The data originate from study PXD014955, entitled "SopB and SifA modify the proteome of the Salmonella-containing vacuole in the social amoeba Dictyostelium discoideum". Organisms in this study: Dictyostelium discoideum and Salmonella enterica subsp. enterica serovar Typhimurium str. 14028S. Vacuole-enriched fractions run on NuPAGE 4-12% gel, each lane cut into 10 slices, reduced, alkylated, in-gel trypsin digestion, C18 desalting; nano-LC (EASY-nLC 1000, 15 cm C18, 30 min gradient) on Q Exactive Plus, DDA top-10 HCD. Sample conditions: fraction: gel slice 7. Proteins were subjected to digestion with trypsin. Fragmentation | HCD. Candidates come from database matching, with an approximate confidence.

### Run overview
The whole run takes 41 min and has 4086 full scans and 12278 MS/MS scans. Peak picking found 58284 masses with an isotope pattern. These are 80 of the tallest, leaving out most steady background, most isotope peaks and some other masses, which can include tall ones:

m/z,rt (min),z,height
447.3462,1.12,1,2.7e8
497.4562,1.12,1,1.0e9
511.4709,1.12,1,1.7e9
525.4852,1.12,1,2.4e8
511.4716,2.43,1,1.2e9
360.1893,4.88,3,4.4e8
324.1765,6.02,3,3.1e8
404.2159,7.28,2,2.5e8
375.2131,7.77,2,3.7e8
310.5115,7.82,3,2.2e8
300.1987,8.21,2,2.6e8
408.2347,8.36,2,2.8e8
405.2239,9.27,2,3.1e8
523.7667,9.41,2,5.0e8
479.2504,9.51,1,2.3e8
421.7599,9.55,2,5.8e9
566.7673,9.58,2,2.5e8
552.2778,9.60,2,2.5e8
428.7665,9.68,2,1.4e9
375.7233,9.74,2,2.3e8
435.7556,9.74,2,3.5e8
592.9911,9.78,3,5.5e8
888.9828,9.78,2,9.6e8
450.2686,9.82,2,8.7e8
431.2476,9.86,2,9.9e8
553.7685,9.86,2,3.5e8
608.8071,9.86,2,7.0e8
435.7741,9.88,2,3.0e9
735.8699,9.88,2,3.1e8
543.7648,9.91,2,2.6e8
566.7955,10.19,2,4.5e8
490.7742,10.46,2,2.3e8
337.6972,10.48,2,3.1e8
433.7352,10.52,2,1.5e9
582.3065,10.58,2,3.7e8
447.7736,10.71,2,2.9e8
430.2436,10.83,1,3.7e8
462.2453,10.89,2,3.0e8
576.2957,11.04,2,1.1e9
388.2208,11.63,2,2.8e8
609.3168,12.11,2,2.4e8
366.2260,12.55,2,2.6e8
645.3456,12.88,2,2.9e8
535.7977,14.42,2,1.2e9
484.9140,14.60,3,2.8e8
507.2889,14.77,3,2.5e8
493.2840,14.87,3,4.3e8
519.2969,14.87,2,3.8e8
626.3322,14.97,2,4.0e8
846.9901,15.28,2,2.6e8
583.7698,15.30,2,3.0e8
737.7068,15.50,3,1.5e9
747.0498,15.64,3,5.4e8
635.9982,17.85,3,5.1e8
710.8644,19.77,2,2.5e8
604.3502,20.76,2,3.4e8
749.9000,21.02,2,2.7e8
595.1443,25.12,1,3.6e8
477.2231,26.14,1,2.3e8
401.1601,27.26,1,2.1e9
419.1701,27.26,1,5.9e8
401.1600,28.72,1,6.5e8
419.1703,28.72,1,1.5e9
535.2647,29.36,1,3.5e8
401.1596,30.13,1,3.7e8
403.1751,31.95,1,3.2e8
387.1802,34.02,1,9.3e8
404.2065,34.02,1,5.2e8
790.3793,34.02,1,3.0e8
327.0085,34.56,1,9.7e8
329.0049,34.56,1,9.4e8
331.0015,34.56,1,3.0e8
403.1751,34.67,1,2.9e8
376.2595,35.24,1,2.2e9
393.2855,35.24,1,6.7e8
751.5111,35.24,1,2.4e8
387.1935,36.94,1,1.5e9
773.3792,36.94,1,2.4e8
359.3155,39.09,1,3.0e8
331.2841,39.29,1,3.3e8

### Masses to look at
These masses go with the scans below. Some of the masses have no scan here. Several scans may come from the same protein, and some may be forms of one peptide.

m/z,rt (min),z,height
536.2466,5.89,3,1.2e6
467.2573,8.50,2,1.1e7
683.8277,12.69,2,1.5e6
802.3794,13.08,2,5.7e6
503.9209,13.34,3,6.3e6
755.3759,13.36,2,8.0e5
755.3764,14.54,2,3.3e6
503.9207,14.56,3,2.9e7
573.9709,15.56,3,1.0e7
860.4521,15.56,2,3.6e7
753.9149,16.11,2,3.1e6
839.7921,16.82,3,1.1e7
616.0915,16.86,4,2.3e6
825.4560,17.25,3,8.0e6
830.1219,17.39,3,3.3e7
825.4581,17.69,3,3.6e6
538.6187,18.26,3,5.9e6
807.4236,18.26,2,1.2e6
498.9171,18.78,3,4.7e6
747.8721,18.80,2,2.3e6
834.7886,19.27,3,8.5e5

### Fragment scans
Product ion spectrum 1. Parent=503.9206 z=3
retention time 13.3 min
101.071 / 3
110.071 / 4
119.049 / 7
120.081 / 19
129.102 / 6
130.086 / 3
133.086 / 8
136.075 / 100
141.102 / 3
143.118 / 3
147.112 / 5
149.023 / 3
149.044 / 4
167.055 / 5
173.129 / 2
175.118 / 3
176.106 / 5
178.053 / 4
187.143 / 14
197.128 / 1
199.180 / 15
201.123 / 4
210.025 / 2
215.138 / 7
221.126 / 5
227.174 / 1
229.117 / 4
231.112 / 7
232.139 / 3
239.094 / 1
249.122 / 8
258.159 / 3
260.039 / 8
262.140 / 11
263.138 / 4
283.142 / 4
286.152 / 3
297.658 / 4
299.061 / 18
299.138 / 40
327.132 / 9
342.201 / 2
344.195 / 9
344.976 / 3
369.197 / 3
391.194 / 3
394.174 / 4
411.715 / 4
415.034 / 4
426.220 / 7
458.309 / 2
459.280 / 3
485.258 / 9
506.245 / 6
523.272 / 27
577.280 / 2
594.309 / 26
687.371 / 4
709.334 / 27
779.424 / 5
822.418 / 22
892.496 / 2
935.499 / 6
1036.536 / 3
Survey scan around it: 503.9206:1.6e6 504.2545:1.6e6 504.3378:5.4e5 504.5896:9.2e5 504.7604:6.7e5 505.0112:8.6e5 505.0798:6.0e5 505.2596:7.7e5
Match: YYFTIIDAPGH(cam)R
Conf.: 75%
Protein: Elongation factor 1-alpha (eef1a1, P0CT31), if the peptide is right
Interpreted peaks: H immonium = 110.071; F immonium = 120.081; Y immonium = 136.075; y1 = 175.118; TI-28 internal = 187.143; TI-18 internal = 197.128; II-28 internal = 199.180; ID-28 internal = 201.123; TI internal = 215.138; FT-28 internal = 221.126; II internal = 227.174; ID internal = 229.117; FT-18 internal = 231.112; FT internal = 249.122; y4^2+ = 262.140; y5^2+ = 297.658; a2 = 299.138; b2 = 327.132; IID internal = 342.201; y2 = 369.197; y7^2+ = 411.715; y3 = 426.220; y4-17 = 506.245; y4 = 523.272; y5-17 = 577.280; y5 = 594.309; y6 = 709.334; y7 = 822.418; y8 = 935.499; y9 = 1036.536

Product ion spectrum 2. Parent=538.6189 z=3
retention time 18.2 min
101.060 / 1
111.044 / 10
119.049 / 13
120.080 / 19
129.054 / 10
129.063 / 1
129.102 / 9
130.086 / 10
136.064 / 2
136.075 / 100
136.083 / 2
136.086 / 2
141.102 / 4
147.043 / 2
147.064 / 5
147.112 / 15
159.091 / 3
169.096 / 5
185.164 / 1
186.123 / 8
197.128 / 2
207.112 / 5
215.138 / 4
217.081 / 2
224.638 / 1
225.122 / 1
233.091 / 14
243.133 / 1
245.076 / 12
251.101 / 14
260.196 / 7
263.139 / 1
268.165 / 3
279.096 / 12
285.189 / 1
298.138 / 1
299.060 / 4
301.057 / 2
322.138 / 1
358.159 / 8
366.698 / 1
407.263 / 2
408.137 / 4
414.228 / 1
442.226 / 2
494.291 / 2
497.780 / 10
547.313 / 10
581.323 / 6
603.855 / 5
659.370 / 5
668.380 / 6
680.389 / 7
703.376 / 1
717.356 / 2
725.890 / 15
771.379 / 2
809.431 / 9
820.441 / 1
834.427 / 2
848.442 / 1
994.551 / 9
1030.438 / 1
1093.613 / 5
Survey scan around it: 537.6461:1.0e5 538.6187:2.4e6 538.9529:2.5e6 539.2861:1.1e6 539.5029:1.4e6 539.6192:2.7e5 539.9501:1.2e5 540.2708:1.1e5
Match: YDEIVK(cam)EVSSFIK
Conf.: 60%
Alternatives: YDEIVKE(cam)VSSFIK (30%)
The peaks do not settle the modification site.
Protein: Elongation factor 1-alpha (eef1a1, P0CT31)
Interpreted peaks (first sequence): F immonium = 120.080; y1-18 = 129.102; y1-17 = 130.086; Y immonium = 136.075; y1 = 147.112; EI-28 internal = 215.138; DE-28 internal = 217.081; EI-18 internal = 225.122; EI internal = 243.133; DE internal = 245.076; a2 = 251.101; y2 = 260.196; b2 = 279.096; VK(cam) internal = 285.189; SSF internal = 322.138; DEI internal = 358.159; y3 = 407.263; b3 = 408.137; y4 = 494.291; y8^2+ = 497.780; y9^2+ = 547.313; y5 = 581.323; y10^2+ = 603.855; y11-18^2+ = 659.370; y11^2+ = 668.380; y6 = 680.389; y12^2+ = 725.890; y7 = 809.431; y8 = 994.551; y9 = 1093.613

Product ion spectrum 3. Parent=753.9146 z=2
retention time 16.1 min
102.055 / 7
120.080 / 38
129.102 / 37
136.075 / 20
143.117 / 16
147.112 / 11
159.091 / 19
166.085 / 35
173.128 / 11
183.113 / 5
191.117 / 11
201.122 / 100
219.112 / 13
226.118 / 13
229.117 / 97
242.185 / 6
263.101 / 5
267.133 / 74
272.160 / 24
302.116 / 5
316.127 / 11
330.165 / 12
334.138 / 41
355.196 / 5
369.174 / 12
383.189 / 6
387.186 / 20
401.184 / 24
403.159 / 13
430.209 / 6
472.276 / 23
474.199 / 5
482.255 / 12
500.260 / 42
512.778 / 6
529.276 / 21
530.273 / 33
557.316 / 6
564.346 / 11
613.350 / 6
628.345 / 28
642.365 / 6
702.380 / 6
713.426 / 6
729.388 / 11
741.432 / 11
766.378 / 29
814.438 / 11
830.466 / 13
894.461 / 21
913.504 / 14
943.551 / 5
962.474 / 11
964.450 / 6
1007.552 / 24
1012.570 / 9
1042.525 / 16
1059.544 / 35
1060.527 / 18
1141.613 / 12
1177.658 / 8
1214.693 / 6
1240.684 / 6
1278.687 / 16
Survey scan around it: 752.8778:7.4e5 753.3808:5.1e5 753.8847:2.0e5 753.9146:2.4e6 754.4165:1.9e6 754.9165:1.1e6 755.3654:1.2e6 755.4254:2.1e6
Match: VETGIIKPGM(ox)VVTF
Conf.: 98%
Protein: Elongation factor 1-alpha (eef1a1, P0CT31)
Interpreted peaks: E immonium = 102.055; F immonium = 120.080; y1 = 166.085; a2 = 201.122; b2 = 229.117; IK internal = 242.185; y2 = 267.133; TGI internal = 272.160; PGM(ox) internal = 302.116; b3 = 330.165; b4-18 = 369.174; b4 = 387.186; PGM(ox)V internal = 401.184; KPGM(ox) internal = 430.209; a5 = 472.276; b5-18 = 482.255; b5 = 500.260; b10-18^2+ = 512.778; b6 = 613.350; y7-64 = 702.380; b7 = 741.432; y7 = 766.378; y8 = 894.461; y9-64 = 943.551; y9 = 1007.552; b11 = 1141.613; y11 = 1177.658; b12 = 1240.684; y12 = 1278.687

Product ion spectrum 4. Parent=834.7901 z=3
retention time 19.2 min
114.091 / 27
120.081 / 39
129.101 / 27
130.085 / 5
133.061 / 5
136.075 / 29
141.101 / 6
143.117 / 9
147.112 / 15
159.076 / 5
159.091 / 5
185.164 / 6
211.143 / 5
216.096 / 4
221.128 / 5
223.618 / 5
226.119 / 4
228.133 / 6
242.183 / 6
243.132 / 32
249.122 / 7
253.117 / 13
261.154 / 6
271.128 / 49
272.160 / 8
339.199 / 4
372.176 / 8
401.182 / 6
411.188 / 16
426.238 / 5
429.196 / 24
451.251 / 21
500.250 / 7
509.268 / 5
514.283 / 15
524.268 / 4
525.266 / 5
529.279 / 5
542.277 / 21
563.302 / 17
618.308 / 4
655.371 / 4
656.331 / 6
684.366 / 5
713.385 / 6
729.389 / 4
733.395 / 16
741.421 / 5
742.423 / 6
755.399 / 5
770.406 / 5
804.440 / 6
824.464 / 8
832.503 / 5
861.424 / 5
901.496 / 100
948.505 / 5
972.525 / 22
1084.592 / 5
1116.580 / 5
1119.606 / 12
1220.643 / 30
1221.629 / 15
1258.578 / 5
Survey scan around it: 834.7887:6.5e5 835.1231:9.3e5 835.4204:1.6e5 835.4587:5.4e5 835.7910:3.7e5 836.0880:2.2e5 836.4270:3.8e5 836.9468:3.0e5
Match: (ac)-VETGIIKPGM(ox)VVTFAPAGLSTEVK
Conf.: 85%
Protein: Elongation factor 1-alpha (eef1a1, P0CT31)
Interpreted peaks: a1 = 114.091; F immonium = 120.081; y1-18 = 129.101; y1-17 = 130.085; y1 = 147.112; TG internal = 159.076; TF-28 internal = 221.128; PAG internal = 226.119; IK internal = 242.183; a2 = 243.132; TF internal = 249.122; b2-18 = 253.117; b2 = 271.128; TGI internal = 272.160; PAGL internal = 339.199; b3 = 372.176; PGM(ox)V internal = 401.182; b4-18 = 411.188; b4 = 429.196; y9^2+ = 451.251; PGM(ox)VV internal = 500.250; a5 = 514.283; b5-18 = 524.268; b5 = 542.277; y5 = 563.302; b6 = 655.371; y7 = 733.395; y8 = 804.440; y9 = 901.496; y10 = 972.525; y11 = 1119.606; y12 = 1220.643

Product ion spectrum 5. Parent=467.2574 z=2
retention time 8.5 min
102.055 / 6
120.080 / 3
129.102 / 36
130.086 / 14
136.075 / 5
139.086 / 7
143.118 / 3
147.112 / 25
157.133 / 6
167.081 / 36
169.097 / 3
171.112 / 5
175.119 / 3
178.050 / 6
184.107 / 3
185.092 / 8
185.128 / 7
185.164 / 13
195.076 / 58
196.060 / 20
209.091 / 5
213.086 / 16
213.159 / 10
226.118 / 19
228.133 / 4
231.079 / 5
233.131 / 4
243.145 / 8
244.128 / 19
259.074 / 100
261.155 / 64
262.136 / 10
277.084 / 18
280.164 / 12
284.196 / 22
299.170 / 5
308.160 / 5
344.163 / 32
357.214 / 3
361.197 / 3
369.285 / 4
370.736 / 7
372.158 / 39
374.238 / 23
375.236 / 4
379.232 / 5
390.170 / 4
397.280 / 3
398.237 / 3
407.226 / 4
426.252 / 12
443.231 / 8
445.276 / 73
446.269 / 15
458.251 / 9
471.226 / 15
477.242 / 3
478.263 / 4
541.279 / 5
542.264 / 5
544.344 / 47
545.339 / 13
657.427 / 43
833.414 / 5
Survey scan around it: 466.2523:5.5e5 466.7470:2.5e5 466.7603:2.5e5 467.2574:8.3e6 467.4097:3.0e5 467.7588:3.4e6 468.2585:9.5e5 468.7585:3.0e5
Match: Q(deam)M(ox)IVAINK
Conf.: 99%
Protein: Elongation factor 1-alpha (eef1a1, P0CT31)
Interpreted peaks: a1 = 102.055; y1-18 = 129.102; y1-17 = 130.086; VA-28 internal = 143.118; y1 = 147.112; AI-28 internal = 157.133; VA internal = 171.112; AI internal = 185.128; IV-28 internal = 185.164; b2-64 = 213.086; IV internal = 213.159; IN internal = 228.133; y2-18 = 243.145; y2-17 = 244.128; b2-18 = 259.074; y2 = 261.155; b2 = 277.084; IVA internal = 284.196; AIN internal = 299.170; y3-17 = 357.214; b3-18 = 372.158; y3 = 374.238; b3 = 390.170; IVAI internal = 397.280; VAIN internal = 398.237; y4 = 445.276; precursor-18^2+ = 458.251; b4-18 = 471.226; b5-18 = 542.264; y5 = 544.344; y6 = 657.427

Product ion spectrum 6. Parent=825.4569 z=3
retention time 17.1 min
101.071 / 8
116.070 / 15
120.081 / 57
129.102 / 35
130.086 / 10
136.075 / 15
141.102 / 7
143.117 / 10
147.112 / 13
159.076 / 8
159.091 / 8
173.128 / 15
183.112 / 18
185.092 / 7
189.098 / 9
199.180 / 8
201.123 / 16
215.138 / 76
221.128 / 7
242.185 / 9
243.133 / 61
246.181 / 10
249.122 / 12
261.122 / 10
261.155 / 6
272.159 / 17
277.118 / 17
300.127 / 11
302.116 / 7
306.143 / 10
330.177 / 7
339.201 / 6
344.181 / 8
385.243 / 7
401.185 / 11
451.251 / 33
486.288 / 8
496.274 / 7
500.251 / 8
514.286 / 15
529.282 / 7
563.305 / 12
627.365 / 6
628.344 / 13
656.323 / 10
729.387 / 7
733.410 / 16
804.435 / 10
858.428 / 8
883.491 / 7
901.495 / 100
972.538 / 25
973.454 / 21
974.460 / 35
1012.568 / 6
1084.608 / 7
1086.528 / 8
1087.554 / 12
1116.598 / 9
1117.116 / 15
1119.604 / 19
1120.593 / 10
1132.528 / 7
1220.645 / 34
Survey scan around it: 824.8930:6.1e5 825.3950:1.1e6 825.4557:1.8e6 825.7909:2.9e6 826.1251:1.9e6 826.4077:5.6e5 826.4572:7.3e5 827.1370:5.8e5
Relative to scan 4, this peptide measures about 28.00 Da lighter. The peaks in common include that scan's y5, y7, y8, y9, y9^2+, y10, y11 and y12. Shifted by that mass: scan 4's b2 to 243.133, b3 to 344.181, b5 to 514.286, b6 to 627.365.
Match: VE(me)TGIIKPGM(ox)VVTFAPAGLSTEVK
Conf.: 85%
Protein: Elongation factor 1-alpha (eef1a1, P0CT31)
Interpreted peaks: F immonium = 120.081; y1-18 = 129.102; y1-17 = 130.086; y1 = 147.112; TG internal = 159.076; VT-28 internal = 173.128; VT-18 internal = 183.112; VT internal = 201.123; a2 = 215.138; TF-28 internal = 221.128; IK internal = 242.185; b2 = 243.133; y2 = 246.181; TF internal = 249.122; TGI internal = 272.159; PGM(ox) internal = 302.116; PAGL internal = 339.201; b3 = 344.181; TGII internal = 385.243; PGM(ox)V internal = 401.185; y9^2+ = 451.251; a5 = 486.288; b5-18 = 496.274; PGM(ox)VV internal = 500.251; b5 = 514.286; y5 = 563.305; b6 = 627.365; y7 = 733.410; y8 = 804.435; y9-18 = 883.491; y9 = 901.495; y10 = 972.538; y11 = 1119.604; y12 = 1220.645

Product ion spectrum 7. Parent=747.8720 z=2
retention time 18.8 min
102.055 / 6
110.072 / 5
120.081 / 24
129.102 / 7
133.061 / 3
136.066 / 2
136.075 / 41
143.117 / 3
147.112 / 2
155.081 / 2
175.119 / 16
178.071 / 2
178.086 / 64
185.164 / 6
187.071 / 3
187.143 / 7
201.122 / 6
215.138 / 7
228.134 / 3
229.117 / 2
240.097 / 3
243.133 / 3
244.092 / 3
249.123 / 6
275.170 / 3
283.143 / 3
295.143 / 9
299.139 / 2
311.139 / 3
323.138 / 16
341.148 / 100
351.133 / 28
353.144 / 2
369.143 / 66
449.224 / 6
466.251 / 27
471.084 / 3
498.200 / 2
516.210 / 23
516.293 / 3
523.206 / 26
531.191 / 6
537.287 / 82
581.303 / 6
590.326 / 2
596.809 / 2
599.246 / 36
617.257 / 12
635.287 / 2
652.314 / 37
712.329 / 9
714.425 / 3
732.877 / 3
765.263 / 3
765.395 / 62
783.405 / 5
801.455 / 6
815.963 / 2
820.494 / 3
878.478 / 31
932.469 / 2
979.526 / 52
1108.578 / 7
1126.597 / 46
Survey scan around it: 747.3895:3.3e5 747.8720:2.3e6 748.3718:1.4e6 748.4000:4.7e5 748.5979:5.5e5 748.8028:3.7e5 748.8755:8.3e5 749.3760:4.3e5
Match: (ac)-YYFTIIDAPGHR
Conf.: 85%
Protein: Elongation factor 1-alpha (eef1a1, P0CT31)
Interpreted peaks: H immonium = 110.072; F immonium = 120.081; Y immonium = 136.075; PG internal = 155.081; y1 = 175.119; a1 = 178.086; DA internal = 187.071; TI-28 internal = 187.143; ID-28 internal = 201.122; TI internal = 215.138; ID internal = 229.117; FT internal = 249.123; YF-28 internal = 283.143; YF internal = 311.139; a2 = 341.148; b2-18 = 351.133; b2 = 369.143; y4-17 = 449.224; y4 = 466.251; b3-18 = 498.200; b3 = 516.210; y5 = 537.287; b4-18 = 599.246; b4 = 617.257; y6-17 = 635.287; y6 = 652.314; b5-18 = 712.329; y7 = 765.395; y8 = 878.478; y9 = 979.526; y10-18 = 1108.578; y10 = 1126.597

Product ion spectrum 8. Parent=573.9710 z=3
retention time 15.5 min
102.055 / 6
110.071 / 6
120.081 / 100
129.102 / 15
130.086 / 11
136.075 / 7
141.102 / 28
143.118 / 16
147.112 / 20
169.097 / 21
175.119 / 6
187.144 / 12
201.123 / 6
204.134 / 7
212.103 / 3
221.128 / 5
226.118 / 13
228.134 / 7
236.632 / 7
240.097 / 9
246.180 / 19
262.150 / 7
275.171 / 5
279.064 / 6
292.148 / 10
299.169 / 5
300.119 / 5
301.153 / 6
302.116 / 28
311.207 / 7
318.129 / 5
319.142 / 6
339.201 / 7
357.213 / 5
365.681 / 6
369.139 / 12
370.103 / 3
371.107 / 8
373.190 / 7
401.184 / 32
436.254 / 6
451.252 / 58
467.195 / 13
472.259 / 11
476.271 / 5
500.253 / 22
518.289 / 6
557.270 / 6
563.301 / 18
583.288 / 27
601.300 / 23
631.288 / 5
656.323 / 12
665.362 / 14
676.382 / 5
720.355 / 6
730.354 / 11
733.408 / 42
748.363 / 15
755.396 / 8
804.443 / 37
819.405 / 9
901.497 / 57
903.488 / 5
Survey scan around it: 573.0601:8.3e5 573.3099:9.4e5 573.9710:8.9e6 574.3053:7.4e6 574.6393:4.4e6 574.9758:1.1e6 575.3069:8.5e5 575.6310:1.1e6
Relative to scan 6, the neutral mass is about 754.46 Da lighter. Recurring here: that scan's y1, y2, y5, y7, y8, y9 and y9^2+.
Match: PGM(ox)VVTFAPAGLSTEVK
Conf.: 95%
Protein: Elongation factor 1-alpha (eef1a1, P0CT31)
Interpreted peaks: E immonium = 102.055; F immonium = 120.081; y1-18 = 129.102; y1-17 = 130.086; AP-28 internal = 141.102; y1 = 147.112; AP internal = 169.097; VT internal = 201.123; PAG internal = 226.118; y2 = 246.180; STE-18 internal = 300.119; b3 = 302.116; STE internal = 318.129; PAGL internal = 339.201; y3-18 = 357.213; a4 = 373.190; b4 = 401.184; b5-64 = 436.254; y9^2+ = 451.252; a5 = 472.259; y4 = 476.271; b5 = 500.253; y5 = 563.301; b6-18 = 583.288; b6 = 601.300; y6 = 676.382; b7-18 = 730.354; y7 = 733.408; b7 = 748.363; y8 = 804.443; b8 = 819.405; y9 = 901.497

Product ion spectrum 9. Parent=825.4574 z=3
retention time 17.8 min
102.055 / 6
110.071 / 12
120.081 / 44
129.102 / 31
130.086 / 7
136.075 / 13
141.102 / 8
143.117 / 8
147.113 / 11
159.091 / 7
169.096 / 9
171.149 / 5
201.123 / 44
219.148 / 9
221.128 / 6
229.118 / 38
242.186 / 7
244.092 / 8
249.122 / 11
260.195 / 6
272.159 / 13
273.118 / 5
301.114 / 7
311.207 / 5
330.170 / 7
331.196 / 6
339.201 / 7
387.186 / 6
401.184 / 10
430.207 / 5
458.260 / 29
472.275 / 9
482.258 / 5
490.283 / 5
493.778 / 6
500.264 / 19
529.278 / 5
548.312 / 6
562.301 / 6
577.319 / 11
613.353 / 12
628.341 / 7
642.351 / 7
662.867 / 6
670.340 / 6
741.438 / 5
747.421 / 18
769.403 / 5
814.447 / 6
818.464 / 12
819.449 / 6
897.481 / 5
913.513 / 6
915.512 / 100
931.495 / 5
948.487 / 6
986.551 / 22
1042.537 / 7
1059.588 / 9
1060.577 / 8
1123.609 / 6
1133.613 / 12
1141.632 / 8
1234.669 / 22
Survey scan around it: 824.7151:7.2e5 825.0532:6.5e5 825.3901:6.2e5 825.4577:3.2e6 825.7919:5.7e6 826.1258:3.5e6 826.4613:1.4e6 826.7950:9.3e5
Compared with scan 3, this peptide measures about 967.54 Da heavier. The peaks in common include scan 3's b2, b3, b4, b5, b6, b7 and b11. Moved by the same mass: scan 3's y1 to 1133.613 (y11 here), y2 to 1234.669 (y12 here).
Match: VETGIIKPGM(ox)VVTFAPAGLSTE(me)VK
Conf.: 55%
Protein: Elongation factor 1-alpha (eef1a1, P0CT31), if the peptide is right
Interpreted peaks: E immonium = 102.055; F immonium = 120.081; y1-18 = 129.102; y1-17 = 130.086; AP-28 internal = 141.102; y1 = 147.113; AP internal = 169.096; a2 = 201.123; TF-28 internal = 221.128; b2 = 229.118; IK internal = 242.186; TF internal = 249.122; TGI internal = 272.159; b3 = 330.170; PAGL internal = 339.201; b4 = 387.186; PGM(ox)V internal = 401.184; KPGM(ox) internal = 430.207; y9^2+ = 458.260; y4-18 = 472.275; b5-18 = 482.258; y4 = 490.283; y10^2+ = 493.778; b5 = 500.264; y5 = 577.319; b6 = 613.353; b13-17^2+ = 662.867; b7 = 741.438; y7 = 747.421; y8 = 818.464; precursor-18^3+ = 819.449; y9 = 915.512; y18^2+ = 931.495; y10 = 986.551; y22^2+ = 1123.609; y11 = 1133.613; b11 = 1141.632; y12 = 1234.669

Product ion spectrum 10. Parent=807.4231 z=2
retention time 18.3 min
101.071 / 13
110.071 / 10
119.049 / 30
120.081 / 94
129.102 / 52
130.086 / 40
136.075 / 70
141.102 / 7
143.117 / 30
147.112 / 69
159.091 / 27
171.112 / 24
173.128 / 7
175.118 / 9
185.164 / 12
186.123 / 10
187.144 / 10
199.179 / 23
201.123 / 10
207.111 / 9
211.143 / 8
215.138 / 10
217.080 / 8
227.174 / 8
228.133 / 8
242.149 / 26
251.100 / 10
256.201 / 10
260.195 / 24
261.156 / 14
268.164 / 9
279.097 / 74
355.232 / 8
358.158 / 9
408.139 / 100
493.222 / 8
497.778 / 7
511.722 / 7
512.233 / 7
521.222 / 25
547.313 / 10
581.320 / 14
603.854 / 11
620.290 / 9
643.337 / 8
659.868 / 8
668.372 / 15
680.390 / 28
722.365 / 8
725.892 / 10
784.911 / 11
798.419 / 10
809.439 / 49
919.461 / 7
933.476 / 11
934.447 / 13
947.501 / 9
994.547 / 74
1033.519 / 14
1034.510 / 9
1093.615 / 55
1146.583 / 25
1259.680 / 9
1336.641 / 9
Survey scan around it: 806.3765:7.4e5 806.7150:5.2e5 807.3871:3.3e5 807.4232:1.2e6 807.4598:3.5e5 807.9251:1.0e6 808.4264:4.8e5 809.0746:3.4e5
Match: YDEIVK(cam)EVSSFIK
Conf.: 70%
Protein: Elongation factor 1-alpha (eef1a1, P0CT31), if the peptide is right
Interpreted peaks: F immonium = 120.081; y1-18 = 129.102; y1-17 = 130.086; Y immonium = 136.075; y1 = 147.112; a2 = 251.100; y2 = 260.195; b2 = 279.097; DEI internal = 358.158; b3 = 408.139; y8^2+ = 497.778; b4 = 521.222; y9^2+ = 547.313; y5 = 581.320; y10^2+ = 603.854; b5 = 620.290; y11-17^2+ = 659.868; y11^2+ = 668.372; y6 = 680.390; y12^2+ = 725.892; precursor-18^2+ = 798.419; y7 = 809.439; b7 = 934.447; y8 = 994.547; b8 = 1033.519; y9 = 1093.615; b11-18 = 1336.641

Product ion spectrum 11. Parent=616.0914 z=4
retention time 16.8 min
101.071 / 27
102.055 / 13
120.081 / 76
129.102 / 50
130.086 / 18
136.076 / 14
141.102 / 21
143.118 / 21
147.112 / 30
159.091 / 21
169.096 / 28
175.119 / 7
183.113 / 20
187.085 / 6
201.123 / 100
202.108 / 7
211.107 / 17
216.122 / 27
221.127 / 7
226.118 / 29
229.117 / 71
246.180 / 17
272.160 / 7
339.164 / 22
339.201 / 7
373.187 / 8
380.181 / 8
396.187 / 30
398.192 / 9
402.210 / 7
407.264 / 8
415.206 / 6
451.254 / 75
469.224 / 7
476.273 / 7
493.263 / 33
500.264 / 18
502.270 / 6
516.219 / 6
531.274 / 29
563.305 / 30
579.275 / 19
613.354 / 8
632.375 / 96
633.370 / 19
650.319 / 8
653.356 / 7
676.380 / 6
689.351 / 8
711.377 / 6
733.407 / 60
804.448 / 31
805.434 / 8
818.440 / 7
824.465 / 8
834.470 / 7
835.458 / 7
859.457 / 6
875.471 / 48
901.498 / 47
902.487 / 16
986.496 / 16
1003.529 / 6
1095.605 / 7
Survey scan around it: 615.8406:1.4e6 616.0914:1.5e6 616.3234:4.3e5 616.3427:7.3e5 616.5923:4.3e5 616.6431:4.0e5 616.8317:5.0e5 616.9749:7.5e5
Match: VETGIIKPGM(ox)VVTFAPAGLSTEVK isolated at M+1
Conf.: 90%
Protein: Elongation factor 1-alpha (eef1a1, P0CT31)
Interpreted peaks: E immonium = 102.055; F immonium = 120.081; y1-18 = 129.102; y1-17 = 130.086; AP-28 internal = 141.102; y1 = 147.112; AP internal = 169.096; a2 = 201.123; b2-18 = 211.107; PAG internal = 226.118; b2 = 229.117; y2 = 246.180; TGI internal = 272.160; PAGL internal = 339.201; y9^2+ = 451.254; y4 = 476.273; b5 = 500.264; y5 = 563.305; b6 = 613.354; y6 = 676.380; y7 = 733.407; y8 = 804.448; y9 = 901.498

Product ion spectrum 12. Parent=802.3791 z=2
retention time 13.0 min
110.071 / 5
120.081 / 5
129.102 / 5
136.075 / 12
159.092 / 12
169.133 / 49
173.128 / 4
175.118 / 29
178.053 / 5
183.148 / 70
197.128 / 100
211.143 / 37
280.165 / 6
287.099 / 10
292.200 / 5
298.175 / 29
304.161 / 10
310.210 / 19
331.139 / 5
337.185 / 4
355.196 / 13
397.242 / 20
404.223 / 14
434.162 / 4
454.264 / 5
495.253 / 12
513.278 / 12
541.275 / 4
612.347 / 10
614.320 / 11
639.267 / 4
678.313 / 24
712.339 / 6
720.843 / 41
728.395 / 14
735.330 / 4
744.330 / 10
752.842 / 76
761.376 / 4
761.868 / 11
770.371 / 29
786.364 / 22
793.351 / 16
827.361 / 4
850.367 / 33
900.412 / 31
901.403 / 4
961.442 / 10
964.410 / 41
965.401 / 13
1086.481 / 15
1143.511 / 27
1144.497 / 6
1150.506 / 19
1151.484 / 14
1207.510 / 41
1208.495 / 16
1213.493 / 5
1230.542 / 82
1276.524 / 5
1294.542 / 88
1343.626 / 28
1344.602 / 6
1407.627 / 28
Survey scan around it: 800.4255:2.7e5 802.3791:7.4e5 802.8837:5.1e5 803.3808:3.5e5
Match: VPISGWNGDNM(ox)LER
Conf.: 99%
Protein: Elongation factor 1-alpha (eef1a1, P0CT31)
Interpreted peaks: W immonium = 159.092; a2 = 169.133; y1 = 175.118; PI-28 internal = 183.148; b2 = 197.128; PI internal = 211.143; PIS-18 internal = 280.165; NGD internal = 287.099; b3-18 = 292.200; PIS internal = 298.175; y2 = 304.161; b3 = 310.210; SGW internal = 331.139; PISG internal = 355.196; b4 = 397.242; b5 = 454.264; PISGW internal = 541.275; y5-64 = 614.320; y11-17^2+ = 639.267; y13-64^2+ = 720.843; y13-17^2+ = 744.330; y13^2+ = 752.842; y6 = 793.351; y7 = 850.367; y8-64 = 900.412; y8 = 964.410; y10-64 = 1143.511; y10 = 1207.510; y11-64 = 1230.542; y11-18 = 1276.524; y11 = 1294.542; y12-64 = 1343.626; y12 = 1407.627

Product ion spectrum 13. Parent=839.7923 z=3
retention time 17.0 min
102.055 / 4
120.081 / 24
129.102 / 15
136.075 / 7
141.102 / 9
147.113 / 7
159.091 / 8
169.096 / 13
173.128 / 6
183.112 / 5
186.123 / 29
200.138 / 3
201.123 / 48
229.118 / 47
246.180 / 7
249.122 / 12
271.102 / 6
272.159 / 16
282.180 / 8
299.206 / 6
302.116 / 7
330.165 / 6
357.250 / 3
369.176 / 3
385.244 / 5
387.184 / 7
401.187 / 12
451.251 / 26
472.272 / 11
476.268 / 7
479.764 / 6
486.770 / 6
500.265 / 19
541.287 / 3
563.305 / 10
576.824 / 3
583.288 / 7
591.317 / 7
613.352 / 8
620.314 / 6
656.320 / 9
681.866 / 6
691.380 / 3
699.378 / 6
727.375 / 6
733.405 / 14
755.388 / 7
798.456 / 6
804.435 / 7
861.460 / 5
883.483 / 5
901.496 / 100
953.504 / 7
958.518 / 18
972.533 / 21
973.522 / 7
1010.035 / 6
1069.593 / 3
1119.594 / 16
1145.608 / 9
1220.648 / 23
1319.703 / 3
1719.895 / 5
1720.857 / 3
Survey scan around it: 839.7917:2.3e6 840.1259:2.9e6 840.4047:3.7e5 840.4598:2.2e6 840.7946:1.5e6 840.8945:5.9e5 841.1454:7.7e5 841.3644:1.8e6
Relative to scan 4, the neutral mass is about 15.01 Da heavier. Recurring here: that scan's y5, y7, y8, y9, y9^2+, y10, y11 and y12. Shifted by that mass: that scan's b3 to 387.184 (b4 here).
Match: VETGIIK(cam)PGM(ox)VVTFAPAGLSTEVK
Conf.: 90%
Protein: Elongation factor 1-alpha (eef1a1, P0CT31)
Interpreted peaks: E immonium = 102.055; F immonium = 120.081; y1-18 = 129.102; AP-28 internal = 141.102; y1 = 147.113; AP internal = 169.096; a2 = 201.123; b2 = 229.118; y2 = 246.180; TF internal = 249.122; TGI internal = 272.159; IK(cam) internal = 299.206; PGM(ox) internal = 302.116; b3 = 330.165; b4-18 = 369.176; TGII internal = 385.244; b4 = 387.184; PGM(ox)V internal = 401.187; y9^2+ = 451.251; a5 = 472.272; y4 = 476.268; y10^2+ = 486.770; b5 = 500.265; b10-18^2+ = 541.287; y5 = 563.305; b11-17^2+ = 591.317; b6 = 613.352; b13-17^2+ = 691.380; y7 = 733.405; b7 = 798.456; y8 = 804.435; y9-18 = 883.483; y9 = 901.496; y10 = 972.533; y11 = 1119.594; y12 = 1220.648; y13 = 1319.703; y17 = 1719.895

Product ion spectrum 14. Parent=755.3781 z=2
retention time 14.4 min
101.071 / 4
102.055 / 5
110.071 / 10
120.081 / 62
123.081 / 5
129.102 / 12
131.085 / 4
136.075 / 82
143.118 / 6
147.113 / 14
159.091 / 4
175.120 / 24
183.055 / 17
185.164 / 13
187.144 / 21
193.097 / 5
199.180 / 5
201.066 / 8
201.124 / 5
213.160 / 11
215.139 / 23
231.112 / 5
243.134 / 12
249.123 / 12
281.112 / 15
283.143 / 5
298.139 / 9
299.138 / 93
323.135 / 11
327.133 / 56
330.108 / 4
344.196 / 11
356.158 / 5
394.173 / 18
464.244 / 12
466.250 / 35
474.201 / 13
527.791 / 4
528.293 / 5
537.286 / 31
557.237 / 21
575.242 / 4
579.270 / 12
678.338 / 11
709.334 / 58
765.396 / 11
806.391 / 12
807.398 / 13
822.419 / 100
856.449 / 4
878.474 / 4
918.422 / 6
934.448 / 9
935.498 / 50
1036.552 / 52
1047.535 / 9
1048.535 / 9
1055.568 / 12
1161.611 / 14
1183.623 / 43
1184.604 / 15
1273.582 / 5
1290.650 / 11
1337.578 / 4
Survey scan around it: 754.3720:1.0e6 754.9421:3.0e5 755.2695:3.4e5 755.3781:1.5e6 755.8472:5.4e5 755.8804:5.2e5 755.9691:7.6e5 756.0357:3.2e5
Compared with scan 7, the neutral mass is about 15.01 Da heavier. The peaks in common include scan 7's y1, y4 and y5.
Match: YYFTIID(cam)APGHR
Conf.: 90%
Protein: Elongation factor 1-alpha (eef1a1, P0CT31)
Interpreted peaks: H immonium = 110.071; F immonium = 120.081; Y immonium = 136.075; y1 = 175.120; TI-28 internal = 187.144; TI internal = 215.139; FT-18 internal = 231.112; FT internal = 249.123; a2 = 299.138; b2 = 327.133; y4 = 466.250; b3 = 474.201; y5 = 537.286; b4-18 = 557.237; b4 = 575.242; y6 = 709.334; y7 = 822.419; y8 = 935.498; y9 = 1036.552; y10 = 1183.623

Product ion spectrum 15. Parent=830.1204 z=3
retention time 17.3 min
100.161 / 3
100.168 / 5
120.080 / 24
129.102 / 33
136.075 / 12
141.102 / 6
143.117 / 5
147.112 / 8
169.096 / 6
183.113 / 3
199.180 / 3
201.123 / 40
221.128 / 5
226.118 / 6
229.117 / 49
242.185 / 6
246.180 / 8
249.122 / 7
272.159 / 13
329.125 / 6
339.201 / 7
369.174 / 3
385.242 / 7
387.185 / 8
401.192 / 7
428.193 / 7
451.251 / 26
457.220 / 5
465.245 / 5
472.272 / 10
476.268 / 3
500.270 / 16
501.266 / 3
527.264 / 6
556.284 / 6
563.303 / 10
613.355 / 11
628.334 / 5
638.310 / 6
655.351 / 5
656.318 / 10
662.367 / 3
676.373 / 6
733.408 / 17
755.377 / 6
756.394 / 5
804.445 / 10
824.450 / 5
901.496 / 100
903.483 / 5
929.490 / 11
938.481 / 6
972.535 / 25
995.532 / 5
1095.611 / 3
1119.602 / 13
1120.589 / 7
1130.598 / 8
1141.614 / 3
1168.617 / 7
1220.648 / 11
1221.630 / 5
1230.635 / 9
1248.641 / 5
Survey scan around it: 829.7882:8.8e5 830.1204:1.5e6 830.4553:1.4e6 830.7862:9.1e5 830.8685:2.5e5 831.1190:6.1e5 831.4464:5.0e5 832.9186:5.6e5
Against scan 13, this peptide measures about 29.02 Da lighter. Shared peaks include that scan's y4, y5, y7, y8, y9, y9^2+, y10 and y11.
Match: VETGIIKPGM(ox)VVT(fo)FAPAGLSTEVK
Conf.: 85%
Protein: Elongation factor 1-alpha (eef1a1, P0CT31)
Interpreted peaks: F immonium = 120.080; y1-18 = 129.102; AP-28 internal = 141.102; y1 = 147.112; AP internal = 169.096; a2 = 201.123; PAG internal = 226.118; b2 = 229.117; IK internal = 242.185; y2 = 246.180; TGI internal = 272.159; PAGL internal = 339.201; b4-18 = 369.174; TGII internal = 385.242; b4 = 387.185; y9^2+ = 451.251; a5 = 472.272; y4 = 476.268; b5 = 500.270; y5 = 563.303; b6 = 613.355; b13-18^2+ = 676.373; y7 = 733.408; y8 = 804.445; y9 = 901.496; y18-18^2+ = 929.490; y18^2+ = 938.481; y10 = 972.535; y11 = 1119.602; y22^2+ = 1130.598; b11 = 1141.614; y12-18 = 1230.635; y12 = 1248.641

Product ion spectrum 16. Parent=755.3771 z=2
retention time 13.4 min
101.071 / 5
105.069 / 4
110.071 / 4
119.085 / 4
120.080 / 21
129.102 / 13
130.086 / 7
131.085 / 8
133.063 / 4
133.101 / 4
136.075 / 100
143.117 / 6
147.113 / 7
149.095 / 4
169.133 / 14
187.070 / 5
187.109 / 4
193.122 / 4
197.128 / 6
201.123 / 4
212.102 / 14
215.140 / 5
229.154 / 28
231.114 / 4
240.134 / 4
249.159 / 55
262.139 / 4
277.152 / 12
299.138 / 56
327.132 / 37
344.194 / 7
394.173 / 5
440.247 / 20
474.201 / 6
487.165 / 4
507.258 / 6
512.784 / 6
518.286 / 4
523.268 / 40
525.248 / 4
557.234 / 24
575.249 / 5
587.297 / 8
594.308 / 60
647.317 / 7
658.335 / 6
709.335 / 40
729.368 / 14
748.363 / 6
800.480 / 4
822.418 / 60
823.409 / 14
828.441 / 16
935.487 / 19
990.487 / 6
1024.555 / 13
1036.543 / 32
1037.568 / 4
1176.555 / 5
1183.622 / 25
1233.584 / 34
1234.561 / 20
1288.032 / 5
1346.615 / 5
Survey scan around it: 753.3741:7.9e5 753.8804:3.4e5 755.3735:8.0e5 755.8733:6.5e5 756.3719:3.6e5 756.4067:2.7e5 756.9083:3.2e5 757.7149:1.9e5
Same precursor as scan 14. A modification may sit on another residue here, which would move the fragments between the two sites. Shared peaks include that scan's b2, b3, b4, y6, y7, y9 and y10.
Match: YYFTIIDAPGH(cam)R
Conf.: 70%
Protein: Elongation factor 1-alpha (eef1a1, P0CT31), if the peptide is right
Interpreted peaks: H immonium = 110.071; F immonium = 120.080; Y immonium = 136.075; DA internal = 187.070; TI-18 internal = 197.128; TI internal = 215.140; a2 = 299.138; b2 = 327.132; b3 = 474.201; y4 = 523.268; b4-18 = 557.234; b4 = 575.249; y5 = 594.308; y6 = 709.335; y7 = 822.418; y9 = 1036.543; y10 = 1183.622

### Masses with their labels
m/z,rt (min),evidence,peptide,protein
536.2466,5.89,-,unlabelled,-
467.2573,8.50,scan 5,Q(deam)M(ox)IVAINK,eef1a1
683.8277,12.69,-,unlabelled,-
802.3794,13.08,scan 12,VPISGWNGDNM(ox)LER,eef1a1
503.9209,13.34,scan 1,YYFTIIDAPGH(cam)R (uncertain),"eef1a1, if the peptide is right"
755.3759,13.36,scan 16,YYFTIIDAPGH(cam)R (uncertain),"eef1a1, if the peptide is right"
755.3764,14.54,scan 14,YYFTIID(cam)APGHR,eef1a1
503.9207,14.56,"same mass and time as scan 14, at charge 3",YYFTIID(cam)APGHR,eef1a1
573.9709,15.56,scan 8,PGM(ox)VVTFAPAGLSTEVK,eef1a1
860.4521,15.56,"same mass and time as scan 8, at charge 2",PGM(ox)VVTFAPAGLSTEVK,eef1a1
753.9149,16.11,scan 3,VETGIIKPGM(ox)VVTF,eef1a1
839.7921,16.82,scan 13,VETGIIK(cam)PGM(ox)VVTFAPAGLSTEVK,eef1a1
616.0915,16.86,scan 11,VETGIIKPGM(ox)VVTFAPAGLSTEVK isolated at M+1,eef1a1
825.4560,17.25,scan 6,VE(me)TGIIKPGM(ox)VVTFAPAGLSTEVK,eef1a1
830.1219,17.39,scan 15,VETGIIKPGM(ox)VVT(fo)FAPAGLSTEVK,eef1a1
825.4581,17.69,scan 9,VETGIIKPGM(ox)VVTFAPAGLSTE(me)VK (uncertain),"eef1a1, if the peptide is right"
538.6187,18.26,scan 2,YDEIVK(cam)EVSSFIK (site uncertain),eef1a1
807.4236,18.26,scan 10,YDEIVK(cam)EVSSFIK (uncertain),"eef1a1, if the peptide is right"
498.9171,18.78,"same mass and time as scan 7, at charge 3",(ac)-YYFTIIDAPGHR,eef1a1
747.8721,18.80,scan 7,(ac)-YYFTIIDAPGHR,eef1a1
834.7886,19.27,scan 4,(ac)-VETGIIKPGM(ox)VVTFAPAGLSTEVK,eef1a1

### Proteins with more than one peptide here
- Scans 2, 3, 4, 5, 6, 7, 8, 11, 12, 13, 14 and 15: 7 peptides of Elongation factor 1-alpha (eef1a1, P0CT31). These scans cover residues 85-96, 147-154, 167-179, 191-204 and 255-278 of its 453 residues. Scans 1, 9, 10 and 16 may belong here too.